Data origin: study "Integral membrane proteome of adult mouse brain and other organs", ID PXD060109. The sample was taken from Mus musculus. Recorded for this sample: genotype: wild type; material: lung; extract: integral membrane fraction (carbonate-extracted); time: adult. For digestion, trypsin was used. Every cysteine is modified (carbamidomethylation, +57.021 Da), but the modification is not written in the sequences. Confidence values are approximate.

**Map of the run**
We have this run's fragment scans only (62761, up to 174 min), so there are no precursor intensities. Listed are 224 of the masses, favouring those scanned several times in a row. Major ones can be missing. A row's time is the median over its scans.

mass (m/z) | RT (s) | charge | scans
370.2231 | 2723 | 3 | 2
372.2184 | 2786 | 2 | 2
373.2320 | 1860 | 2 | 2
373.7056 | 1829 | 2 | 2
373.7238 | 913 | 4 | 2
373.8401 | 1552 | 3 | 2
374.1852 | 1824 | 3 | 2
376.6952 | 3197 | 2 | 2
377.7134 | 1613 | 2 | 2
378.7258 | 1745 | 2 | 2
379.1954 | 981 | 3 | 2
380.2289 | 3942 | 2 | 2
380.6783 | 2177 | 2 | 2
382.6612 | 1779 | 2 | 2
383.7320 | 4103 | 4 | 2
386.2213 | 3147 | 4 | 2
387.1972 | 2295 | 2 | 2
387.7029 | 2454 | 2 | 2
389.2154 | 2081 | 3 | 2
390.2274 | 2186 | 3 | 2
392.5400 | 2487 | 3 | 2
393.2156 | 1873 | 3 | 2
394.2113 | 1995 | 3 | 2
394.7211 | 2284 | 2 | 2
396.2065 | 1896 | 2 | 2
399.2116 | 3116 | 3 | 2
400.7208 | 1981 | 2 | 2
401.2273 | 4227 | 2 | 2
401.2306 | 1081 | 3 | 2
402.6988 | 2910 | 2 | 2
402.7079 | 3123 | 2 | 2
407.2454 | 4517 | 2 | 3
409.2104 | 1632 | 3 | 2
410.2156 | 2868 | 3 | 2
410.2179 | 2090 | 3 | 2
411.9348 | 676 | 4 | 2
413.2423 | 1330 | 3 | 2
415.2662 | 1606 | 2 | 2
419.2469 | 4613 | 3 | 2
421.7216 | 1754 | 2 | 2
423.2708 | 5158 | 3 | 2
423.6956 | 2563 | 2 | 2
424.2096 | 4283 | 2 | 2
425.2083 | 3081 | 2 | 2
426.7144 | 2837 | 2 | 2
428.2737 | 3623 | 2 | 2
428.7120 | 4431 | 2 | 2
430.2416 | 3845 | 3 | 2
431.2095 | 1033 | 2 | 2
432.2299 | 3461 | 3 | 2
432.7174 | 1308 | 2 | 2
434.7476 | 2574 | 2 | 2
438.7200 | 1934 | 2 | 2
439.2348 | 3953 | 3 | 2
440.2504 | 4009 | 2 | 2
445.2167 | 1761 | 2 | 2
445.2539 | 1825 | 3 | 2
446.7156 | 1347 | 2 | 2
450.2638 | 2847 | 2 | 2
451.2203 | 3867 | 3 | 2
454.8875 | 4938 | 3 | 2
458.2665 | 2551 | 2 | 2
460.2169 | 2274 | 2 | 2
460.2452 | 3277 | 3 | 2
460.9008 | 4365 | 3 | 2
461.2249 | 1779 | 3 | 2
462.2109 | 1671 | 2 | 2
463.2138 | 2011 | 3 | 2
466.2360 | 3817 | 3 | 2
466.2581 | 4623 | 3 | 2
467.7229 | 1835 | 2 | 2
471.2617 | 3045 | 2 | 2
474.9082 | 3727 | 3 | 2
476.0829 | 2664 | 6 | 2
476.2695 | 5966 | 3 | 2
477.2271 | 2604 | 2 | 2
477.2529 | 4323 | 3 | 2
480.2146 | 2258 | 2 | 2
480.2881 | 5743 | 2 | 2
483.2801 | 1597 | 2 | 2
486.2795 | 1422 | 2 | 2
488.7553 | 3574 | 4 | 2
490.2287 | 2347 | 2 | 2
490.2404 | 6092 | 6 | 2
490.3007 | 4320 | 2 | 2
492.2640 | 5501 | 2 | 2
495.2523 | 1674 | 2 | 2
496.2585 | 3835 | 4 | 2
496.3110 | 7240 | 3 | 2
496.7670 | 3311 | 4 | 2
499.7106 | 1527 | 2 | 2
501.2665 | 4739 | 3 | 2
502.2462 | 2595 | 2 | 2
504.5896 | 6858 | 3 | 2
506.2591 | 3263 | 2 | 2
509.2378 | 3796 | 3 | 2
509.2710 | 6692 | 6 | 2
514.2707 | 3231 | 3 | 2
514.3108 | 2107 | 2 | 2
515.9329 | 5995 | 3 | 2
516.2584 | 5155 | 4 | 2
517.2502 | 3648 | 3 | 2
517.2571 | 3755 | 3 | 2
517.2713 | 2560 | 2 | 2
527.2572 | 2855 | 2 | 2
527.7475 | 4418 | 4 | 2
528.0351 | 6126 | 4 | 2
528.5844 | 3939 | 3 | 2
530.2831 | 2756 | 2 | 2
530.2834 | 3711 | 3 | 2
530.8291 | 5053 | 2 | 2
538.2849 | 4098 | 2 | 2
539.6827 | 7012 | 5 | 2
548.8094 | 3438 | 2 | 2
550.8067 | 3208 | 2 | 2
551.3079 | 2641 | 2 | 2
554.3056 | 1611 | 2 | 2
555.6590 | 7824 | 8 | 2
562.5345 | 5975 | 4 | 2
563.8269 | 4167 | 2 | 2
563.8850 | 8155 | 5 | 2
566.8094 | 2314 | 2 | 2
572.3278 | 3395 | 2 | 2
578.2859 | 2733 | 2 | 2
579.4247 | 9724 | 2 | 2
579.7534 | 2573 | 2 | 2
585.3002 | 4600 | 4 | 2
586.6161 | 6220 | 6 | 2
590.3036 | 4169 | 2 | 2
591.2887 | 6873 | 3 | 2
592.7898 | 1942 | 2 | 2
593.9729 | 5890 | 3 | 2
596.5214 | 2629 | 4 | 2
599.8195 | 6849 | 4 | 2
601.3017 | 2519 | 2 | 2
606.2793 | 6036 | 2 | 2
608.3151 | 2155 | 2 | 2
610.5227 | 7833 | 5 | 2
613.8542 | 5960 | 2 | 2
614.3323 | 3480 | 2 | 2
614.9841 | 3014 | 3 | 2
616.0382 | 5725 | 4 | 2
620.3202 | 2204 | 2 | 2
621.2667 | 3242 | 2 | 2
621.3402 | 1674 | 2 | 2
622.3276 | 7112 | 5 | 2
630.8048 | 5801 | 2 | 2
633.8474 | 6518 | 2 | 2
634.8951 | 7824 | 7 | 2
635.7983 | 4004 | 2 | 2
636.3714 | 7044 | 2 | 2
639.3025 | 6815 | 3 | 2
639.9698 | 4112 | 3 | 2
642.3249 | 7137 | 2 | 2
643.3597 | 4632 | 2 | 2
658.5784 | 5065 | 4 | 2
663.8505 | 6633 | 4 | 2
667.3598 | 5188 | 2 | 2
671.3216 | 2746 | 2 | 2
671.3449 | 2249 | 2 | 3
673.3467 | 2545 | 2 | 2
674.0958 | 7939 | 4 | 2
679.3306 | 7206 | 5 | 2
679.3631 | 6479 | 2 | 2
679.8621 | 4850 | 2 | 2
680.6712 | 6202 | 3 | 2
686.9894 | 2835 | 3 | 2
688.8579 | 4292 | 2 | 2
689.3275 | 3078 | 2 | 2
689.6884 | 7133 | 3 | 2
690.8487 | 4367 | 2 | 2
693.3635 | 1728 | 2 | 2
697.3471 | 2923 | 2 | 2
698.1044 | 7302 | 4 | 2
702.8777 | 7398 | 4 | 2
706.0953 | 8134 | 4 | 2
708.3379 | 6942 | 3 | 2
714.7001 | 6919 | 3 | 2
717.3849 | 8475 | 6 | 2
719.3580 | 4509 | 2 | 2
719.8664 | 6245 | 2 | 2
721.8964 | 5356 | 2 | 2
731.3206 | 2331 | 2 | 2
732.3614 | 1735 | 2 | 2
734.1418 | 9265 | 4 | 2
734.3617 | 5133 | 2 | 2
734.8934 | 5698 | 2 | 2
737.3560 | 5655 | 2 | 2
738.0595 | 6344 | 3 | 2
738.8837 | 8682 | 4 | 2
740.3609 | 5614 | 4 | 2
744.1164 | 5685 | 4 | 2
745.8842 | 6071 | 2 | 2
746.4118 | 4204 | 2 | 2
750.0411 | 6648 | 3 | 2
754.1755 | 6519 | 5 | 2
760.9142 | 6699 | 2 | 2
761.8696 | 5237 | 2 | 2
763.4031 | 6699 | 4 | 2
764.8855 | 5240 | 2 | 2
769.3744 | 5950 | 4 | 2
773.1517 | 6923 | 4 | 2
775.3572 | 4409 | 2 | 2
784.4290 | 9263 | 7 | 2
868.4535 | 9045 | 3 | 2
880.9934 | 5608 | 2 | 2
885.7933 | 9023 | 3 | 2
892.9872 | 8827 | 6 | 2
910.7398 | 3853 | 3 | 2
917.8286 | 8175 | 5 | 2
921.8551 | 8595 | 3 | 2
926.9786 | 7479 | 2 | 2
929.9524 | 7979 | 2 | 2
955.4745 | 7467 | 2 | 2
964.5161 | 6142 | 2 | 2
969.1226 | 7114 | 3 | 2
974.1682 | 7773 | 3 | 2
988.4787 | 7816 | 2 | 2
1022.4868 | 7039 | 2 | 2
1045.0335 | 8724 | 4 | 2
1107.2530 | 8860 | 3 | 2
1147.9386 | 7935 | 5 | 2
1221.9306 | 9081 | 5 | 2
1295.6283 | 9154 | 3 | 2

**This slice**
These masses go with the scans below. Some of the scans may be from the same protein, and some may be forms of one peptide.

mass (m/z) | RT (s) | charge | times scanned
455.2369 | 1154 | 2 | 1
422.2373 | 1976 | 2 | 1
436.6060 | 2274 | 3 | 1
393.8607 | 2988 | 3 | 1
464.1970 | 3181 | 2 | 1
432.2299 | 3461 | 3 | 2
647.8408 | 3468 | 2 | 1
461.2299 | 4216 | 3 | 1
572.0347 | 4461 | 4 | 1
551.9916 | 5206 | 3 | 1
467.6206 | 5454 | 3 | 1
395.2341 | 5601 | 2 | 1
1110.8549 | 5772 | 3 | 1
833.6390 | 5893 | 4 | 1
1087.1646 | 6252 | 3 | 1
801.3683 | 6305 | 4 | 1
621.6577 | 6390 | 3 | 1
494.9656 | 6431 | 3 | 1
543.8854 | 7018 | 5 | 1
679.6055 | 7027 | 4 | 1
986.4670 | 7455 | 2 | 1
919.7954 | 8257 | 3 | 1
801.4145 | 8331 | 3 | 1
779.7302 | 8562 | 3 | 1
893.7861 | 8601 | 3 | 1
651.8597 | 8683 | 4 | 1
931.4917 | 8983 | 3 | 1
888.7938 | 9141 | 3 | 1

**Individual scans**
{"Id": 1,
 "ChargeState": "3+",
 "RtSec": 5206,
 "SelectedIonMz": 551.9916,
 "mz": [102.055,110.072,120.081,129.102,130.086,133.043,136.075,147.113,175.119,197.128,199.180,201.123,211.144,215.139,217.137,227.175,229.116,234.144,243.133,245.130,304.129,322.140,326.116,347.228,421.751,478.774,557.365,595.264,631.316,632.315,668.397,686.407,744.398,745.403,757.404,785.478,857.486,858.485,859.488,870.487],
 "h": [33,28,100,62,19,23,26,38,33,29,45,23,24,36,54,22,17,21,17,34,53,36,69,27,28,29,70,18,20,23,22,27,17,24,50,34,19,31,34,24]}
Likeliest peptide: none found

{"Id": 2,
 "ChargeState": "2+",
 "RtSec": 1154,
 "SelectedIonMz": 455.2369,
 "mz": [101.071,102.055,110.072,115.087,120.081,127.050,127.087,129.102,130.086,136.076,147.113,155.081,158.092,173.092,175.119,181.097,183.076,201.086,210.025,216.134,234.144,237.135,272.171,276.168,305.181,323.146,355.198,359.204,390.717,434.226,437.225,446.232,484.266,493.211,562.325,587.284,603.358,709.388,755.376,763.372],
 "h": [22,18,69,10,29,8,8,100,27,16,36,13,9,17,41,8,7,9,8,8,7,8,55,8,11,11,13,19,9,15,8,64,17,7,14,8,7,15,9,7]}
Likeliest peptide: EAFKEASK
Confidence: 99%
Source protein: TraB domain-containing protein (Trabd, Q99JY4)
Assigned peaks:
| m/z | ion |
|---|---|
| 102.055 | a1 |
| 120.081 | immonium F |
| 129.102 | y1-H2O |
| 130.086 | y1-NH3 |
| 147.113 | y1 |
| 173.092 | a2 |
| 183.076 | b2-H2O |
| 201.086 | b2 |
| 216.134 | y2-H2O |
| 234.144 | y2 |
| 276.168 | internal FK |
| 305.181 | y3 |
| 355.198 | y6^2+ |
| 390.717 | y7^2+ |
| 434.226 | y4 |
| 446.232 | precursor-H2O^2+ |
| 562.325 | y5 |
| 587.284 | b5-H2O |
| 709.388 | y6 |
| 763.372 | b7 |

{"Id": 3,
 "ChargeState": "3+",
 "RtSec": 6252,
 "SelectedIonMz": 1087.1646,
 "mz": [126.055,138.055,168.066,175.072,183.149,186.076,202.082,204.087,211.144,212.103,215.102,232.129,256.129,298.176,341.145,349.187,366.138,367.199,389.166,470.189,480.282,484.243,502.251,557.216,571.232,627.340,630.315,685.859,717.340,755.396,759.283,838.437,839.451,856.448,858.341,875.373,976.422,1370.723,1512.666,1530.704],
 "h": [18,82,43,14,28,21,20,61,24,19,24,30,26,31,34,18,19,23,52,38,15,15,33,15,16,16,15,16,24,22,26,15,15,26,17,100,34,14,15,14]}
Likeliest peptide: unidentified

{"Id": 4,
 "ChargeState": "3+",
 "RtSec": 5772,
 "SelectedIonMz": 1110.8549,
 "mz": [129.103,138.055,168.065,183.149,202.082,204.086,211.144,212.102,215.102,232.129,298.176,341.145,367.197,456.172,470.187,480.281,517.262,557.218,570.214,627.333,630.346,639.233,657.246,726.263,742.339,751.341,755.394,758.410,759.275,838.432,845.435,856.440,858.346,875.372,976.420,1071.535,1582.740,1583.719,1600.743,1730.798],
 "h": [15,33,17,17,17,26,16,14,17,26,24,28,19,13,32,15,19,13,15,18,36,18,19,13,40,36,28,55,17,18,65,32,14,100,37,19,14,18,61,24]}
Likeliest peptide: KSSVDIQSPEGGDNSVPLSSIEQTPNEESSNV
Confidence: 90%
Source protein: Glycophorin-A (Gypa, P14220)
Assigned peaks:
| m/z | ion |
|---|---|
| 183.149 | internal PL-CO |
| 202.082 | internal NS |
| 211.144 | internal PL |
| 212.102 | internal PN |
| 215.102 | y2-NH3 |
| 232.129 | y2 |
| 298.176 | internal PLS |
| 341.145 | internal PNE |
| 456.172 | internal PEGGD |
| 470.187 | internal PNEE |
| 517.262 | b5 |
| 557.218 | internal PNEES |
| 570.214 | internal PEGGDN |
| 627.333 | internal PLSSIE |
| 630.346 | b6 |
| 742.339 | b15-H2O^2+ |
| 751.341 | b15^2+ |
| 758.410 | b7 |
| 845.435 | b8 |
| 858.346 | y8-NH3 |
| 875.372 | y8 |
| 976.420 | y9 |
| 1071.535 | b10 |
| 1582.740 | b16-H2O |
| 1583.719 | b16-NH3 |
| 1600.743 | b16 |
| 1730.798 | y16 |

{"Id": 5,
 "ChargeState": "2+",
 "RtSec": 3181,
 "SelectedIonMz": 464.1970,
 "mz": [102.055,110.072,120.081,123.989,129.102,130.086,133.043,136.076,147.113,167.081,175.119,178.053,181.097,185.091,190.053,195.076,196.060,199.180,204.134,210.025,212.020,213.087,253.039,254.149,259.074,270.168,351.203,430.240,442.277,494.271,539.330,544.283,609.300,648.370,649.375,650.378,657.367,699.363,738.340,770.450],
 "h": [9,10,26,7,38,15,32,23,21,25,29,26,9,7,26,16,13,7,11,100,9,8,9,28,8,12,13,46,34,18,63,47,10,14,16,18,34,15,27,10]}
Likeliest peptide: (+42.01)-M(+15.99)EDFATR
Confidence: 99%
Source protein: Transmembrane protein 243, mitochondrial (Tmem243, B2RVB9)
Assigned peaks:
| m/z | ion |
|---|---|
| 102.055 | immonium E |
| 120.081 | immonium F |
| 175.119 | y1 |
| 190.053 | b1 |
| 494.271 | y4 |
| 609.300 | y5 |
| 738.340 | y6 |

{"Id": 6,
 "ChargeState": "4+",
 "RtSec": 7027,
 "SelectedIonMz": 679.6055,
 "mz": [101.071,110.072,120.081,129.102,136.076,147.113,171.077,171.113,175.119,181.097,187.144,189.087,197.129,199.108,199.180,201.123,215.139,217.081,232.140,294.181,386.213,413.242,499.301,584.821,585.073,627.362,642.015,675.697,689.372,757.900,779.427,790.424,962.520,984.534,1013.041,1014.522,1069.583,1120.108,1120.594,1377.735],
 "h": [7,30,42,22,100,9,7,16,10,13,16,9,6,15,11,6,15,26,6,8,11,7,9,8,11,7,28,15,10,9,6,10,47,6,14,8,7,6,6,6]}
Likeliest peptide: TDYPTLTPAQLHHLLSHYQLGPGR
Confidence: 99%
Source protein: Ras-interacting protein 1 (Rasip1, Q3U0S6)
Assigned peaks:
| m/z | ion |
|---|---|
| 101.071 | immonium Q |
| 110.072 | immonium H |
| 136.076 | immonium Y |
| 171.113 | internal LG |
| 175.119 | y1 |
| 181.097 | internal PT-H2O |
| 187.144 | internal TL-CO |
| 189.087 | a2 |
| 197.129 | internal TL-H2O |
| 199.108 | internal PT |
| 201.123 | internal LS |
| 215.139 | internal TL |
| 217.081 | b2 |
| 232.140 | y2 |
| 386.213 | y4 |
| 413.242 | internal PTLT |
| 499.301 | y5 |
| 584.821 | y21^4+ |
| 585.073 | y21^4+ 13C |
| 627.362 | y6 |
| 642.015 | y17^3+ |
| 675.697 | y18^3+ |
| 689.372 | y12^2+ |
| 757.900 | y13^2+ |
| 779.427 | y21^3+ |
| 790.424 | y7 |
| 962.520 | y17^2+ |
| 1013.041 | y18^2+ |
| 1014.522 | y9 |
| 1069.583 | y19^2+ |
| 1120.108 | y20^2+ |
| 1377.735 | y12 |

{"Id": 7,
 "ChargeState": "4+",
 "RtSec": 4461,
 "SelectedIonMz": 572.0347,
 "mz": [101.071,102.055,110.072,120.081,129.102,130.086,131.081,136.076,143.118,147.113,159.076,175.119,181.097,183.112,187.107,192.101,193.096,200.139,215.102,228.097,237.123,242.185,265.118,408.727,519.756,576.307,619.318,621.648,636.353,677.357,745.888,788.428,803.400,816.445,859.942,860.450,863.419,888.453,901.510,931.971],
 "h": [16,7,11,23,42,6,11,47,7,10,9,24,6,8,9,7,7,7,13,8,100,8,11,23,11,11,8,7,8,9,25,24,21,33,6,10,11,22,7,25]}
Likeliest peptide: TYGTSGLDNRPLFGETSAKDR
Confidence: 99%
Source protein: Transmembrane protein 243, mitochondrial (Tmem243, B2RVB9)
Assigned peaks:
| m/z | ion |
|---|---|
| 102.055 | immonium E |
| 120.081 | immonium F |
| 131.081 | internal GT-CO |
| 136.076 | immonium Y |
| 159.076 | internal GT |
| 175.119 | y1 |
| 200.139 | internal AK |
| 237.123 | a2 |
| 265.118 | b2 |
| 576.307 | y5 |
| 621.648 | y17^3+ |
| 677.357 | y6 |
| 745.888 | y13^2+ |
| 803.400 | y14^2+ |
| 859.942 | y15^2+ |
| 860.450 | y15^2+ 13C |
| 863.419 | y8 |
| 888.453 | y16^2+ |
| 931.971 | y17^2+ |

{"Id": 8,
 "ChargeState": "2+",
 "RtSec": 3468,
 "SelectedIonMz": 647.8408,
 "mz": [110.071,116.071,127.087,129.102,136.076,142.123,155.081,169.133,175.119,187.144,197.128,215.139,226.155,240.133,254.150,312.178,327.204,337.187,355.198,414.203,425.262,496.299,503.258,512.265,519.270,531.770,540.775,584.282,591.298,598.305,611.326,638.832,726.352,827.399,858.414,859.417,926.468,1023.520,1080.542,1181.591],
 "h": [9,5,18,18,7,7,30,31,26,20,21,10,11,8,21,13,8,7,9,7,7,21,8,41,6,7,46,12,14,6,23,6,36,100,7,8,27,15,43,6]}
Likeliest peptide: LTGPVTDDALHR
Confidence: 99%
Source protein: Ras-interacting protein 1 (Rasip1, Q3U0S6)
Assigned peaks:
| m/z | ion |
|---|---|
| 110.071 | immonium H |
| 127.087 | internal GP-CO |
| 155.081 | internal GP |
| 175.119 | y1 |
| 187.144 | a2 |
| 197.128 | b2-H2O |
| 215.139 | b2 |
| 254.150 | b3-H2O |
| 312.178 | y2 |
| 355.198 | internal TGPV |
| 414.203 | y7^2+ |
| 425.262 | y3 |
| 496.299 | y4 |
| 503.258 | y9-H2O^2+ |
| 512.265 | y9^2+ |
| 531.770 | y10-H2O^2+ |
| 540.775 | y10^2+ |
| 591.298 | y11^2+ |
| 611.326 | y5 |
| 638.832 | precursor-H2O^2+ |
| 726.352 | y6 |
| 827.399 | y7 |
| 926.468 | y8 |
| 1023.520 | y9 |
| 1080.542 | y10 |
| 1181.591 | y11 |

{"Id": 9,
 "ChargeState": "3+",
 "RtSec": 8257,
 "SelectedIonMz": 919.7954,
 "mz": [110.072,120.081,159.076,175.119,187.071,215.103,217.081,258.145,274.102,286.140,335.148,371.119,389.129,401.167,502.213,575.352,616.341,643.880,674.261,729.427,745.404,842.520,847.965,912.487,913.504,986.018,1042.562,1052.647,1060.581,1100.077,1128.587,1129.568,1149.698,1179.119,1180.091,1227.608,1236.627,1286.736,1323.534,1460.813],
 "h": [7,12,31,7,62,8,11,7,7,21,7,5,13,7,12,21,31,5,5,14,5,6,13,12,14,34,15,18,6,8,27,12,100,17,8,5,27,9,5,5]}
Likeliest peptide: DAVDTGDIFESFSSHPPLILPLGSSR
Confidence: 99%
Source protein: Ras-interacting protein 1 (Rasip1, Q3U0S6)
Assigned peaks:
| m/z | ion |
|---|---|
| 110.072 | immonium H |
| 120.081 | immonium F |
| 159.076 | a2 |
| 175.119 | y1 |
| 187.071 | b2 |
| 215.103 | internal VD |
| 217.081 | internal DT |
| 258.145 | a3 |
| 274.102 | internal DTG |
| 286.140 | b3 |
| 389.129 | internal DTGD |
| 401.167 | b4 |
| 502.213 | b5 |
| 575.352 | y11^2+ |
| 616.341 | y6 |
| 643.880 | y12^2+ |
| 674.261 | b7 |
| 729.427 | y7 |
| 847.965 | y16^2+ |
| 912.487 | y17^2+ |
| 986.018 | y18^2+ |
| 1042.562 | y19^2+ |
| 1052.647 | y10 |
| 1100.077 | y20^2+ |
| 1128.587 | y21^2+ |
| 1149.698 | y11 |
| 1179.119 | y22^2+ |
| 1227.608 | y23-H2O^2+ |
| 1236.627 | y23^2+ |
| 1460.813 | y14 |

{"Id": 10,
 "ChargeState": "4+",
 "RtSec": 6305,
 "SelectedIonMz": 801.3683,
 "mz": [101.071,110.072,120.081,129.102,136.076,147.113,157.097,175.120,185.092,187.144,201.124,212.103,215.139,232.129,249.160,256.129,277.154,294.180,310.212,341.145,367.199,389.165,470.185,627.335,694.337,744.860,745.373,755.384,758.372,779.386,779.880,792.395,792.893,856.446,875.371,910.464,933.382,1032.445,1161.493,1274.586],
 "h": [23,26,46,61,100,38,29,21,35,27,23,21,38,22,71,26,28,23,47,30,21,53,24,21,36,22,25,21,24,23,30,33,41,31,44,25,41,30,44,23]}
Compared with scan 4, the neutral mass is about 128.10 Da lighter. The peaks in common include scan 4's y2 and y8. Shifted by that mass: scan 4's b5 to 389.165 (b4 here).
Likeliest peptide: SSVDIQSPEGGDNSVPLSSIEQTPNEESSNV
Confidence: 60%
Not ruled out: another sequence or form 40%
Source protein: Glycophorin-A (Gypa, P14220), if the peptide is right
Assigned peaks:
| m/z | ion |
|---|---|
| 101.071 | immonium Q |
| 232.129 | y2 |
| 256.129 | b3-H2O |
| 389.165 | b4 |
| 875.371 | y8 |

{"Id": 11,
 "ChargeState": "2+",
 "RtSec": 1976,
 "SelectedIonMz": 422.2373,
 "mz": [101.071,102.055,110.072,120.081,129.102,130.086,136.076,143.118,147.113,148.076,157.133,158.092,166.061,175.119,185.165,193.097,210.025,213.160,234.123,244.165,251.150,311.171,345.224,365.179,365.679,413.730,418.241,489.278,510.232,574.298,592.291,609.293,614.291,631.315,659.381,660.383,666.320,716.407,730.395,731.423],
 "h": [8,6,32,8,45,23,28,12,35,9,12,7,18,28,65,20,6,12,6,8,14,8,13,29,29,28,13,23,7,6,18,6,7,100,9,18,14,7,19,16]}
Likeliest peptide: LVGNDVAR
Confidence: 99%
Source protein: Lipoprotein lipase (Lpl, P11152)
Assigned peaks:
| m/z | ion |
|---|---|
| 158.092 | y1-NH3 |
| 175.119 | y1 |
| 185.165 | a2 |
| 213.160 | b2 |
| 345.224 | y3 |
| 574.298 | y5 |
| 614.291 | y6-NH3 |
| 631.315 | y6 |

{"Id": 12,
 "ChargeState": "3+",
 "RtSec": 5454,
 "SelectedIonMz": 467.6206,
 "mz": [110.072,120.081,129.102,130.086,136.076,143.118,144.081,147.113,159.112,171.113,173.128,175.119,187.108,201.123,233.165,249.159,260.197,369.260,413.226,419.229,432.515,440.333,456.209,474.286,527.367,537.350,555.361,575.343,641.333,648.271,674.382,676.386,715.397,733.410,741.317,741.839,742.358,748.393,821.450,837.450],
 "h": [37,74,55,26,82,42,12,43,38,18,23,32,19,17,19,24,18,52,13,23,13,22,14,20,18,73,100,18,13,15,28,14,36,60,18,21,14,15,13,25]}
Likeliest peptide: RLVVSLGTTDVLK
Confidence: 99%
Source protein: Cytochrome P450 20A1 (Cyp20a1, Q8BKE6)
Assigned peaks:
| m/z | ion |
|---|---|
| 129.102 | y1-H2O |
| 130.086 | y1-NH3 |
| 147.113 | y1 |
| 260.197 | y2 |
| 369.260 | b3 |
| 474.286 | y4 |
| 527.367 | a5 |
| 537.350 | b5-H2O |
| 555.361 | b5 |
| 575.343 | y5 |
| 676.386 | y6 |
| 715.397 | y7-H2O |
| 733.410 | y7 |

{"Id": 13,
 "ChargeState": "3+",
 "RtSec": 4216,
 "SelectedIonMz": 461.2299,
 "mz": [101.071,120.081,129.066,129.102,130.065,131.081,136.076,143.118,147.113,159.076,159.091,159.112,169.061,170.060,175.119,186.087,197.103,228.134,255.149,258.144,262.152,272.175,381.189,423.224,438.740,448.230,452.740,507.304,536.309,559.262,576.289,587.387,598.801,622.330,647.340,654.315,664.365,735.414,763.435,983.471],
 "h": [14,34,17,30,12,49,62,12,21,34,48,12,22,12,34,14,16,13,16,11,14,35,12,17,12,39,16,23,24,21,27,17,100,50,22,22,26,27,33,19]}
Likeliest peptide: GQGRPFYQWSR
Confidence: 99%
Source protein: Ras-interacting protein 1 (Rasip1, Q3U0S6)
Assigned peaks:
| m/z | ion |
|---|---|
| 101.071 | immonium Q |
| 120.081 | immonium F |
| 136.076 | immonium Y |
| 159.091 | immonium W |
| 169.061 | b2-NH3 |
| 175.119 | y1 |
| 186.087 | b2 |
| 262.152 | y2 |
| 448.230 | y3 |
| 559.262 | y4-NH3 |
| 576.289 | y4 |
| 598.801 | y9^2+ |
| 654.315 | y10-NH3^2+ |
| 983.471 | y7 |

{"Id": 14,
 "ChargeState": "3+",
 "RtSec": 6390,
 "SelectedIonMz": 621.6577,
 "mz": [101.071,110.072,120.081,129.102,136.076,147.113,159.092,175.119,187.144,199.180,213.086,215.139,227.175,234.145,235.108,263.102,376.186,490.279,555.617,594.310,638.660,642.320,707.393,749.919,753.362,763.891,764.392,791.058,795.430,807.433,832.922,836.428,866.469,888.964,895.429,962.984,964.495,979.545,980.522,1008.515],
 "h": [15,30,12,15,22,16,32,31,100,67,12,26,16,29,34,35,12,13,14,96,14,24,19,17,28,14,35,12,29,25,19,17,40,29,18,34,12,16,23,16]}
Likeliest peptide: LLWDLEQQELPANHR picked at isotope +1
Confidence: 90%
Source protein: Ras-interacting protein 1 (Rasip1, Q3U0S6)
Assigned peaks:
| m/z | ion |
|---|---|
| 101.071 | immonium Q |
| 110.072 | immonium H |
| 159.092 | immonium W |
| 175.119 | y1 |
| 199.180 | a2 |
| 227.175 | b2 |
| 594.310 | y5 |
| 707.393 | y6 |
| 964.495 | y8 |
| 1008.515 | b8-H2O |

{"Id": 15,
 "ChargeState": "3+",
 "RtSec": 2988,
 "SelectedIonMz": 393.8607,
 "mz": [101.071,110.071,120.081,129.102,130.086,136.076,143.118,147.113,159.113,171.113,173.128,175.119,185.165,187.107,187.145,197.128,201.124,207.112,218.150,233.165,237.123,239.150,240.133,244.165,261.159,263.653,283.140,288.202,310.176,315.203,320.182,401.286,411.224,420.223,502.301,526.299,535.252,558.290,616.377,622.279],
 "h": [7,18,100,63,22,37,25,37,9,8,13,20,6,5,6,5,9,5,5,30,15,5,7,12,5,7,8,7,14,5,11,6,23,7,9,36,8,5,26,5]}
Likeliest peptide: KQYDSFTYK
Confidence: 99%
Source protein: Transmembrane emp24 domain-containing protein 3 (Tmed3, Q78IS1)
Assigned peaks:
| m/z | ion |
|---|---|
| 101.071 | immonium Q |
| 120.081 | b2-H2O^2+ |
| 129.102 | y1-H2O |
| 130.086 | y1-NH3 |
| 136.076 | immonium Y |
| 147.113 | y1 |
| 239.150 | b2-H2O |
| 240.133 | b2-NH3 |
| 310.176 | y2 |
| 411.224 | y3 |
| 420.223 | b3 |
| 535.252 | b4 |
| 558.290 | y4 |
| 622.279 | b5 |

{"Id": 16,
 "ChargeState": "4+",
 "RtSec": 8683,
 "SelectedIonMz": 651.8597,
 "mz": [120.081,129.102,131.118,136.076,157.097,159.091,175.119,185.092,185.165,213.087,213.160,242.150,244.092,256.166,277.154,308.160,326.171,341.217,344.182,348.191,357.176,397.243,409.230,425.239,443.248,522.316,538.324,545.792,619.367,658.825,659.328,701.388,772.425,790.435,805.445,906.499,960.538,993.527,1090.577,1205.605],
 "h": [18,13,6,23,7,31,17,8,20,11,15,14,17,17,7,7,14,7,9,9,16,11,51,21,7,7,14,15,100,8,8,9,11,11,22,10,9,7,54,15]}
Likeliest peptide: ETLVLYALGVVLQDPSTWPLPHR
Confidence: 99%
Source protein: Cytochrome P450 20A1 (Cyp20a1, Q8BKE6)
Assigned peaks:
| m/z | ion |
|---|---|
| 129.102 | internal GV-CO |
| 136.076 | immonium Y |
| 157.097 | internal GV |
| 159.091 | immonium W |
| 175.119 | y1 |
| 185.092 | internal PS |
| 185.165 | internal LV-CO |
| 213.087 | b2-H2O |
| 213.160 | internal LV |
| 242.150 | internal LQ |
| 244.092 | internal QD |
| 256.166 | internal GVV |
| 277.154 | internal LY |
| 326.171 | b3-H2O |
| 341.217 | internal VLQ |
| 344.182 | b3 |
| 348.191 | internal LYA |
| 357.176 | internal LQD |
| 409.230 | y3 |
| 425.239 | b4-H2O |
| 443.248 | b4 |
| 522.316 | y4 |
| 538.324 | b5-H2O |
| 545.792 | y9^2+ |
| 619.367 | y5 |
| 658.825 | y11-NH3^2+ |
| 659.328 | y11-NH3^2+ 13C |
| 701.388 | b6-H2O |
| 772.425 | b7-H2O |
| 790.435 | b7 |
| 805.445 | y6 |
| 906.499 | y7 |
| 960.538 | b9 |
| 993.527 | y8 |
| 1090.577 | y9 |
| 1205.605 | y10 |

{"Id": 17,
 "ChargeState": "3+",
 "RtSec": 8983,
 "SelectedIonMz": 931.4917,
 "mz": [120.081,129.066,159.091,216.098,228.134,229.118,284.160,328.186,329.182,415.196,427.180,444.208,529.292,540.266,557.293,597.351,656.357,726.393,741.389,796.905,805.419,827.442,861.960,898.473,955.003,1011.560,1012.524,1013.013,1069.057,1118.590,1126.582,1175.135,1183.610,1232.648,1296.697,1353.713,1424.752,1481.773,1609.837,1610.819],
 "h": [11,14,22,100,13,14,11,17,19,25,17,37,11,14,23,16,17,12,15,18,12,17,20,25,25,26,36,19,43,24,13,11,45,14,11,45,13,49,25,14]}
Likeliest peptide: TNLDLVLDWLQGAGLGDIATEFFRK
Confidence: 99%
Source protein: Ras-interacting protein 1 (Rasip1, Q3U0S6)
Assigned peaks:
| m/z | ion |
|---|---|
| 120.081 | immonium F |
| 129.066 | internal GA |
| 159.091 | immonium W |
| 216.098 | b2 |
| 228.134 | internal NL |
| 229.118 | internal LD |
| 328.186 | internal DLV |
| 329.182 | b3 |
| 415.196 | internal LDW |
| 427.180 | b4-NH3 |
| 444.208 | b4 |
| 540.266 | b5-NH3 |
| 557.293 | b5 |
| 597.351 | y4 |
| 656.357 | b6 |
| 726.393 | y5 |
| 741.389 | y14^2+ |
| 796.905 | y15-NH3^2+ |
| 805.419 | y15^2+ |
| 827.442 | y6 |
| 861.960 | y16^2+ |
| 898.473 | y7 |
| 955.003 | y17^2+ |
| 1011.560 | y8 |
| 1012.524 | y18^2+ |
| 1069.057 | y19^2+ |
| 1118.590 | y20^2+ |
| 1126.582 | y9 |
| 1175.135 | y21^2+ |
| 1183.610 | y10 |
| 1232.648 | y22^2+ |
| 1296.697 | y11 |
| 1353.713 | y12 |
| 1424.752 | y13 |
| 1481.773 | y14 |

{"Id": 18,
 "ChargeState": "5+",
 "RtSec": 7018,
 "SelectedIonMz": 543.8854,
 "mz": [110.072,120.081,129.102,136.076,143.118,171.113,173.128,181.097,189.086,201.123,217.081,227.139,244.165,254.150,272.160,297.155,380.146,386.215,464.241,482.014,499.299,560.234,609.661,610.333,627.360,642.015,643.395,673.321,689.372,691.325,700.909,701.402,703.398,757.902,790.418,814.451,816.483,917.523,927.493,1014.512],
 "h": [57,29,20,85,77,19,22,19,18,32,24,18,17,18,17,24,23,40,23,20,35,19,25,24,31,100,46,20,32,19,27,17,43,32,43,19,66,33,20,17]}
The same neutral mass as scan 6, at another charge and at about the same time. The peaks in common include scan 6's y4, y5, y6, y7, y9, y12^2+, y13^2+ and y17^3+.
Likeliest peptide: TDYPTLTPAQLHHLLSHYQLGPGR
Confidence: 99%
Source protein: Ras-interacting protein 1 (Rasip1, Q3U0S6)
Assigned peaks:
| m/z | ion |
|---|---|
| 110.072 | immonium H |
| 136.076 | immonium Y |
| 143.118 | internal LG-CO |
| 171.113 | internal LG |
| 173.128 | internal LS-CO |
| 189.086 | a2 |
| 201.123 | internal LS |
| 217.081 | b2 |
| 297.155 | internal PAQ |
| 380.146 | b3 |
| 386.215 | y4 |
| 464.241 | y8^2+ |
| 499.299 | y5 |
| 560.234 | b5-H2O |
| 609.661 | y16^3+ |
| 610.333 | y6-NH3 |
| 627.360 | y6 |
| 642.015 | y17^3+ |
| 673.321 | b6-H2O |
| 689.372 | y12^2+ |
| 691.325 | b6 |
| 757.902 | y13^2+ |
| 790.418 | y7 |
| 814.451 | y14^2+ |
| 927.493 | y8 |
| 1014.512 | y9 |

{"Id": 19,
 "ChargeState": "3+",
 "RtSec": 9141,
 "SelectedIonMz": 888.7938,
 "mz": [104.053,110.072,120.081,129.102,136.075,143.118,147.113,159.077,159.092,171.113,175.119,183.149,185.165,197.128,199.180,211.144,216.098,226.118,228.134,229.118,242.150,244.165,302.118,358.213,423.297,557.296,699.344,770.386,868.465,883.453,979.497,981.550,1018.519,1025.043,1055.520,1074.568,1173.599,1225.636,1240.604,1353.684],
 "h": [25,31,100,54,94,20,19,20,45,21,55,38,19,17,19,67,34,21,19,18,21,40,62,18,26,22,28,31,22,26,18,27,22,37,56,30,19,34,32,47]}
Relative to scan 17, the neutral mass is about 128.09 Da lighter. Recurring here: scan 17's b2 and b5. Shifted by that mass: scan 17's y6 to 699.344 (y5 here), y7 to 770.386 (y6 here), y8 to 883.453 (y7 here), y10 to 1055.520 (y9 here), y12 to 1225.636 (y11 here).
Likeliest peptide: TNLDLVLDWLQGAGLGDIATEFFR
Confidence: 90%
Source protein: Ras-interacting protein 1 (Rasip1, Q3U0S6)
Assigned peaks:
| m/z | ion |
|---|---|
| 120.081 | immonium F |
| 159.092 | immonium W |
| 175.119 | y1 |
| 216.098 | b2 |
| 228.134 | internal GLG |
| 242.150 | internal AGL |
| 557.296 | b5 |
| 699.344 | y5 |
| 770.386 | y6 |
| 883.453 | y7 |
| 1055.520 | y9 |
| 1225.636 | y11 |
| 1353.684 | y13 |

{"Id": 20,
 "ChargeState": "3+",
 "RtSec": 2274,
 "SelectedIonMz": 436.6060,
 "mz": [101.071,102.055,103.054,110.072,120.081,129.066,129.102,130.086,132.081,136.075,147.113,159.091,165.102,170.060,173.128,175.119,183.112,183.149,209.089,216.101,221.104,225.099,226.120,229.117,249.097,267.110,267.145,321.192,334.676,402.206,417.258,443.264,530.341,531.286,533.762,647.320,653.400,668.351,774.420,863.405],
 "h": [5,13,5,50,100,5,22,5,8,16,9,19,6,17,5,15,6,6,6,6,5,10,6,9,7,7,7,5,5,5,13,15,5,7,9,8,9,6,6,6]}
Likeliest peptide: KKPTTVPLPQAK
Confidence: 90%
Source protein: Translocation protein SEC63 homolog (Sec63, Q8VHE0)
Assigned peaks:
| m/z | ion |
|---|---|
| 101.071 | immonium Q |
| 129.102 | b2^2+ |
| 130.086 | y1-NH3 |
| 147.113 | y1 |
| 443.264 | y4 |
| 653.400 | y6 |

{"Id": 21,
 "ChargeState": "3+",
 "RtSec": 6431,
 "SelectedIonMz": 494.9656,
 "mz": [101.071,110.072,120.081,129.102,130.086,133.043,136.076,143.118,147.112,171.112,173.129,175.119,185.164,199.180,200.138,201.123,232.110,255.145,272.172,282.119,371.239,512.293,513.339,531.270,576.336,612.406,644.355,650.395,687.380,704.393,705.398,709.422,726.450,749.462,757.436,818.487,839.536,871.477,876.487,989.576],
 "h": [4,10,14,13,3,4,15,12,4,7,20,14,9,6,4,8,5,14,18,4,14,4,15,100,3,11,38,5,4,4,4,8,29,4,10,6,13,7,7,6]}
Likeliest peptide: KLSIAVNLLCVPR
Confidence: 99%
Source protein: Ras-interacting protein 1 (Rasip1, Q3U0S6)
Assigned peaks:
| m/z | ion |
|---|---|
| 133.043 | immonium C(cam) |
| 143.118 | internal AV-CO |
| 171.112 | internal AV |
| 173.129 | internal LS-CO |
| 175.119 | y1 |
| 201.123 | internal LS |
| 255.145 | y2-NH3 |
| 272.172 | y2 |
| 371.239 | y3 |
| 513.339 | b5 |
| 531.270 | y4 |
| 612.406 | b6 |
| 644.355 | y5 |
| 709.422 | b7-NH3 |
| 726.450 | b7 |
| 757.436 | y6 |
| 839.536 | b8 |
| 871.477 | y7 |

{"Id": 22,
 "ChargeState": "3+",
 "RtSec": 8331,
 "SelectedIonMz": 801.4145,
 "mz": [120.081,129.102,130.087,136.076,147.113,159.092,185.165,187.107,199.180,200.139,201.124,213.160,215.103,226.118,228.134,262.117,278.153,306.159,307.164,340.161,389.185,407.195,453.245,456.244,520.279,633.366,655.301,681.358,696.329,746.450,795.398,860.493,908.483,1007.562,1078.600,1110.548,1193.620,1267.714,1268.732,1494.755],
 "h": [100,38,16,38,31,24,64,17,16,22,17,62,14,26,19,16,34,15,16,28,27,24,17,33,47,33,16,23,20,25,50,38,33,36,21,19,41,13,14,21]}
Likeliest peptide: VLAGDPQNISDVDAFNLLLEMK
Confidence: 99%
Source protein: TraB domain-containing protein (Trabd, Q99JY4)
Assigned peaks:
| m/z | ion |
|---|---|
| 120.081 | immonium F |
| 129.102 | y1-H2O |
| 130.087 | y1-NH3 |
| 147.113 | y1 |
| 185.165 | a2 |
| 187.107 | internal DV-CO |
| 200.139 | internal NI-CO |
| 201.124 | internal IS |
| 213.160 | b2 |
| 215.103 | internal DV |
| 226.118 | internal PQ |
| 228.134 | internal NI |
| 262.117 | internal FN |
| 278.153 | y2 |
| 340.161 | internal PQN |
| 389.185 | y3-H2O |
| 407.195 | y3 |
| 453.245 | internal PQNI |
| 456.244 | b5 |
| 520.279 | y4 |
| 633.366 | y5 |
| 655.301 | internal PQNISD |
| 681.358 | b7 |
| 746.450 | y6 |
| 795.398 | b8 |
| 860.493 | y7 |
| 908.483 | b9 |
| 1007.562 | y8 |
| 1078.600 | y9 |
| 1110.548 | b11 |
| 1193.620 | y10 |
| 1494.755 | y13 |

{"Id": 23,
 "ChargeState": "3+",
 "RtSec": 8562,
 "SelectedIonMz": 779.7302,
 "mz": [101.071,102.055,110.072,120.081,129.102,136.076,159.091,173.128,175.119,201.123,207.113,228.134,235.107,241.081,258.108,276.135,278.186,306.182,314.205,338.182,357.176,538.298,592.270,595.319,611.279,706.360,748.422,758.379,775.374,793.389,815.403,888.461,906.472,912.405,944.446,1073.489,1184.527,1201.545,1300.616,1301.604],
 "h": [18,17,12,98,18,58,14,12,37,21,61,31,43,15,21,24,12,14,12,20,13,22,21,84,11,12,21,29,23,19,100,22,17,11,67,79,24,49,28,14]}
Likeliest peptide: SFFQTLSLIVQEEGYGSLYR
Confidence: 99%
Source protein: Solute carrier family 25 member 36 (Slc25a36, Q922G0)
Assigned peaks:
| m/z | ion |
|---|---|
| 101.071 | immonium Q |
| 102.055 | immonium E |
| 120.081 | immonium F |
| 136.076 | immonium Y |
| 173.128 | internal LS-CO |
| 175.119 | y1 |
| 201.123 | internal LS |
| 207.113 | a2 |
| 228.134 | internal VQ |
| 235.107 | b2 |
| 258.108 | internal QE |
| 276.135 | internal FQ |
| 314.205 | internal LSL |
| 338.182 | y2 |
| 357.176 | internal VQE |
| 538.298 | y4 |
| 592.270 | y10-H2O^2+ |
| 595.319 | y5 |
| 611.279 | b5 |
| 706.360 | b6-H2O |
| 758.379 | y6 |
| 793.389 | b7-H2O |
| 815.403 | y7 |
| 906.472 | b8-H2O |
| 944.446 | y8 |
| 1073.489 | y9 |
| 1184.527 | y10-NH3 |
| 1201.545 | y10 |
| 1300.616 | y11 |

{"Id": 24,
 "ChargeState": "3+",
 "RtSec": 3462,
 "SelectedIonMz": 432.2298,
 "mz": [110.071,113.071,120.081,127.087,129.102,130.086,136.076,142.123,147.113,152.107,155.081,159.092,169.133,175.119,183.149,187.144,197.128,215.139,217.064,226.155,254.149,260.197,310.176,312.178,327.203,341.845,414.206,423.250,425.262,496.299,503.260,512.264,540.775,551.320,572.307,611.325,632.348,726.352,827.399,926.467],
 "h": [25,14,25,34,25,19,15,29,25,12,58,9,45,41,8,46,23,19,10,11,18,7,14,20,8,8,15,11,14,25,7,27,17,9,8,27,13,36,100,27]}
Same neutral mass as scan 8, at another charge and at about the same time. Recurring here: scan 8's y4, y5, y6, y7, y7^2+, y8, y9^2+ and y10^2+.
Likeliest peptide: LTGPVTDDALHR
Confidence: 99%
Source protein: Ras-interacting protein 1 (Rasip1, Q3U0S6)
Assigned peaks:
| m/z | ion |
|---|---|
| 110.071 | immonium H |
| 127.087 | internal GP-CO |
| 155.081 | internal GP |
| 175.119 | y1 |
| 187.144 | a2 |
| 197.128 | b2-H2O |
| 215.139 | b2 |
| 254.149 | b3-H2O |
| 312.178 | y2 |
| 341.845 | y9^3+ |
| 414.206 | y7^2+ |
| 425.262 | y3 |
| 496.299 | y4 |
| 503.260 | y9-H2O^2+ |
| 512.264 | y9^2+ |
| 540.775 | y10^2+ |
| 551.320 | b6-H2O |
| 611.325 | y5 |
| 726.352 | y6 |
| 827.399 | y7 |
| 926.467 | y8 |

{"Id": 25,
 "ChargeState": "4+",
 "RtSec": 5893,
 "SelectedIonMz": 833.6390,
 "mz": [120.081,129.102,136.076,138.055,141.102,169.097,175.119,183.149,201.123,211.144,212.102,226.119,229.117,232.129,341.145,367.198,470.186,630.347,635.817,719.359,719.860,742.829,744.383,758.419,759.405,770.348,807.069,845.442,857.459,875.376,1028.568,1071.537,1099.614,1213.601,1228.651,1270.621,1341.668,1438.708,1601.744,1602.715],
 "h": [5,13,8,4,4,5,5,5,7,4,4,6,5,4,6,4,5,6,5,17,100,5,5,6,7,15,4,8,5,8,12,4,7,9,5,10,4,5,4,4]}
Likeliest peptide: KSSVDIQSPEGGDN(+0.98)SVPLSSIEQTPNEESSNV
Confidence: 50%
Not ruled out: another sequence or form 50%
Source protein: Glycophorin-A (Gypa, P14220), if the peptide is right
Assigned peaks:
| m/z | ion |
|---|---|
| 232.129 | y2 |
| 630.347 | b6 |
| 742.829 | b15-H2O^2+ |
| 758.419 | b7 |
| 845.442 | b8 |
| 875.376 | y8 |
| 1071.537 | b10 |
| 1601.744 | b16 |

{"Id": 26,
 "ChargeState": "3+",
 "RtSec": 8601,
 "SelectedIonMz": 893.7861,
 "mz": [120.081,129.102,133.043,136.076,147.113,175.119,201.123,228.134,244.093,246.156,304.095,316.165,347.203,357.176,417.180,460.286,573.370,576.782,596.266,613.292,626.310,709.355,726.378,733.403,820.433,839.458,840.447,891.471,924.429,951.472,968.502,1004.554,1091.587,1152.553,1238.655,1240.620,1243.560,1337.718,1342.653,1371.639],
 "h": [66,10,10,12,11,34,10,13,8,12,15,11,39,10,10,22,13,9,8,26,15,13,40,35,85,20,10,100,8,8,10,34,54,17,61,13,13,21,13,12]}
Likeliest peptide: LNEQQILEDCVVFSLASCIITAR
Confidence: 99%
Source protein: Cytochrome P450 20A1 (Cyp20a1, Q8BKE6)
Assigned peaks:
| m/z | ion |
|---|---|
| 120.081 | immonium F |
| 133.043 | immonium C(cam) |
| 175.119 | y1 |
| 201.123 | internal SL |
| 228.134 | b2 |
| 244.093 | internal NE |
| 246.156 | y2 |
| 347.203 | y3 |
| 357.176 | b3 |
| 460.286 | y4 |
| 573.370 | y5 |
| 596.266 | b5-NH3 |
| 613.292 | b5 |
| 709.355 | b6-NH3 |
| 726.378 | b6 |
| 733.403 | y6 |
| 820.433 | y7 |
| 839.458 | b7 |
| 891.471 | y8 |
| 951.472 | b8-NH3 |
| 968.502 | b8 |
| 1004.554 | y9 |
| 1091.587 | y10 |
| 1238.655 | y11 |
| 1243.560 | b10 |
| 1337.718 | y12 |

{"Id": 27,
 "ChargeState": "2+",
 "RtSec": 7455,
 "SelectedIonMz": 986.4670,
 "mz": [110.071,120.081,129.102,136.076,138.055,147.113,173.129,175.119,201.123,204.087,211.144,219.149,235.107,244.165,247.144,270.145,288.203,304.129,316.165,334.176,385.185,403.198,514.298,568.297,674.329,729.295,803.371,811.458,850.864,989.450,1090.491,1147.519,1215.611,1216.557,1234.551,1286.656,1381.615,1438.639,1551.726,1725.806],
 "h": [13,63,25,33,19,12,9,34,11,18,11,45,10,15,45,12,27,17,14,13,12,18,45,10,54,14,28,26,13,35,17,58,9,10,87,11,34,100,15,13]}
Likeliest peptide: VFSSLGFSGTWECPELR
Confidence: 99%
Source protein: Cytochrome P450 20A1 (Cyp20a1, Q8BKE6)
Assigned peaks:
| m/z | ion |
|---|---|
| 120.081 | immonium F |
| 173.129 | internal SL-CO |
| 175.119 | y1 |
| 201.123 | internal SL |
| 219.149 | a2 |
| 235.107 | internal FS |
| 247.144 | b2 |
| 288.203 | y2 |
| 316.165 | b3-H2O |
| 334.176 | b3 |
| 403.198 | b4-H2O |
| 514.298 | y4 |
| 674.329 | y5 |
| 803.371 | y6 |
| 989.450 | y7 |
| 1090.491 | y8 |
| 1147.519 | y9 |
| 1234.551 | y10 |
| 1381.615 | y11 |
| 1438.639 | y12 |
| 1551.726 | y13 |

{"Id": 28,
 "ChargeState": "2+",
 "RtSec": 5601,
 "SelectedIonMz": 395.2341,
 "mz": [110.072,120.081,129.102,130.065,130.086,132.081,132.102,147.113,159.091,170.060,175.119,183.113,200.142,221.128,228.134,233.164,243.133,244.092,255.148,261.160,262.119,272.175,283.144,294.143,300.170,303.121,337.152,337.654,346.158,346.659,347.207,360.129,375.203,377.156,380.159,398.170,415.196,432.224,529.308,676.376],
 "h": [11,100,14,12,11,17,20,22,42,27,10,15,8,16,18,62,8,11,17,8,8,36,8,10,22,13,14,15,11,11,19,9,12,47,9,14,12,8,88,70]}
Likeliest peptide: no reliable match

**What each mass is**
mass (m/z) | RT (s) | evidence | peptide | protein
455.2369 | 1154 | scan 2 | EAFKEASK | Trabd
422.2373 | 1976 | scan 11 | LVGNDVAR | Lpl
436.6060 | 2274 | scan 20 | KKPTTVPLPQAK | Sec63
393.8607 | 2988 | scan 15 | KQYDSFTYK | Tmed3
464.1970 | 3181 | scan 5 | (+42.01)-M(+15.99)EDFATR | Tmem243
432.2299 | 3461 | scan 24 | LTGPVTDDALHR | Rasip1
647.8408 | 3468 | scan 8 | LTGPVTDDALHR | Rasip1
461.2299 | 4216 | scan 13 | GQGRPFYQWSR | Rasip1
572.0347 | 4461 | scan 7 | TYGTSGLDNRPLFGETSAKDR | Tmem243
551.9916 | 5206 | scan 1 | not assigned | -
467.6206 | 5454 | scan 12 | RLVVSLGTTDVLK | Cyp20a1
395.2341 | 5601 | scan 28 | not assigned | -
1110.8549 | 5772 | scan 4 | KSSVDIQSPEGGDNSVPLSSIEQTPNEESSNV | Gypa
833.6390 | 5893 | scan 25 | KSSVDIQSPEGGDN(+0.98)SVPLSSIEQTPNEESSNV (only a guess) | Gypa, if the peptide is right
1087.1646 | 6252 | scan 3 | not assigned | -
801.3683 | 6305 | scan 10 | SSVDIQSPEGGDNSVPLSSIEQTPNEESSNV (uncertain) | Gypa, if the peptide is right
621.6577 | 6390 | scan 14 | LLWDLEQQELPANHR picked at isotope +1 | Rasip1
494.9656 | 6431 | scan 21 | KLSIAVNLLCVPR | Rasip1
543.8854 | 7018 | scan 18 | TDYPTLTPAQLHHLLSHYQLGPGR | Rasip1
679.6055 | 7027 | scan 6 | TDYPTLTPAQLHHLLSHYQLGPGR | Rasip1
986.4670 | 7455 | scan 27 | VFSSLGFSGTWECPELR | Cyp20a1
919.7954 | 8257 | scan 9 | DAVDTGDIFESFSSHPPLILPLGSSR | Rasip1
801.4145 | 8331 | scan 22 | VLAGDPQNISDVDAFNLLLEMK | Trabd
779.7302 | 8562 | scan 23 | SFFQTLSLIVQEEGYGSLYR | Slc25a36
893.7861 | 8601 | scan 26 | LNEQQILEDCVVFSLASCIITAR | Cyp20a1
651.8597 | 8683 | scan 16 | ETLVLYALGVVLQDPSTWPLPHR | Cyp20a1
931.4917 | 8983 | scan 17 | TNLDLVLDWLQGAGLGDIATEFFRK | Rasip1
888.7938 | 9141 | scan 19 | TNLDLVLDWLQGAGLGDIATEFFR | Rasip1

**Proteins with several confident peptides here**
- Scans 2 and 22: 2 peptides of TraB domain-containing protein (Trabd, Q99JY4). These scans cover residues 28-49 and 172-179 of its 376 residues.
- Scans 5 and 7: 2 peptides of Transmembrane protein 243, mitochondrial (Tmem243, B2RVB9). These scans cover residues 1-28 of its 118 residues.
- Scans 6, 8, 9, 13, 14, 17, 18, 19, 21 and 24: 8 peptides of Ras-interacting protein 1 (Rasip1, Q3U0S6). These scans cover residues 789-799, 805-841, 854-877, 891-916, 919-930 and 938-952 of its 961 residues.
- Scans 12, 16, 26 and 27: 4 peptides of Cytochrome P450 20A1 (Cyp20a1, Q8BKE6). These scans cover residues 76-88, 261-283, 361-383 and 397-413 of its 462 residues.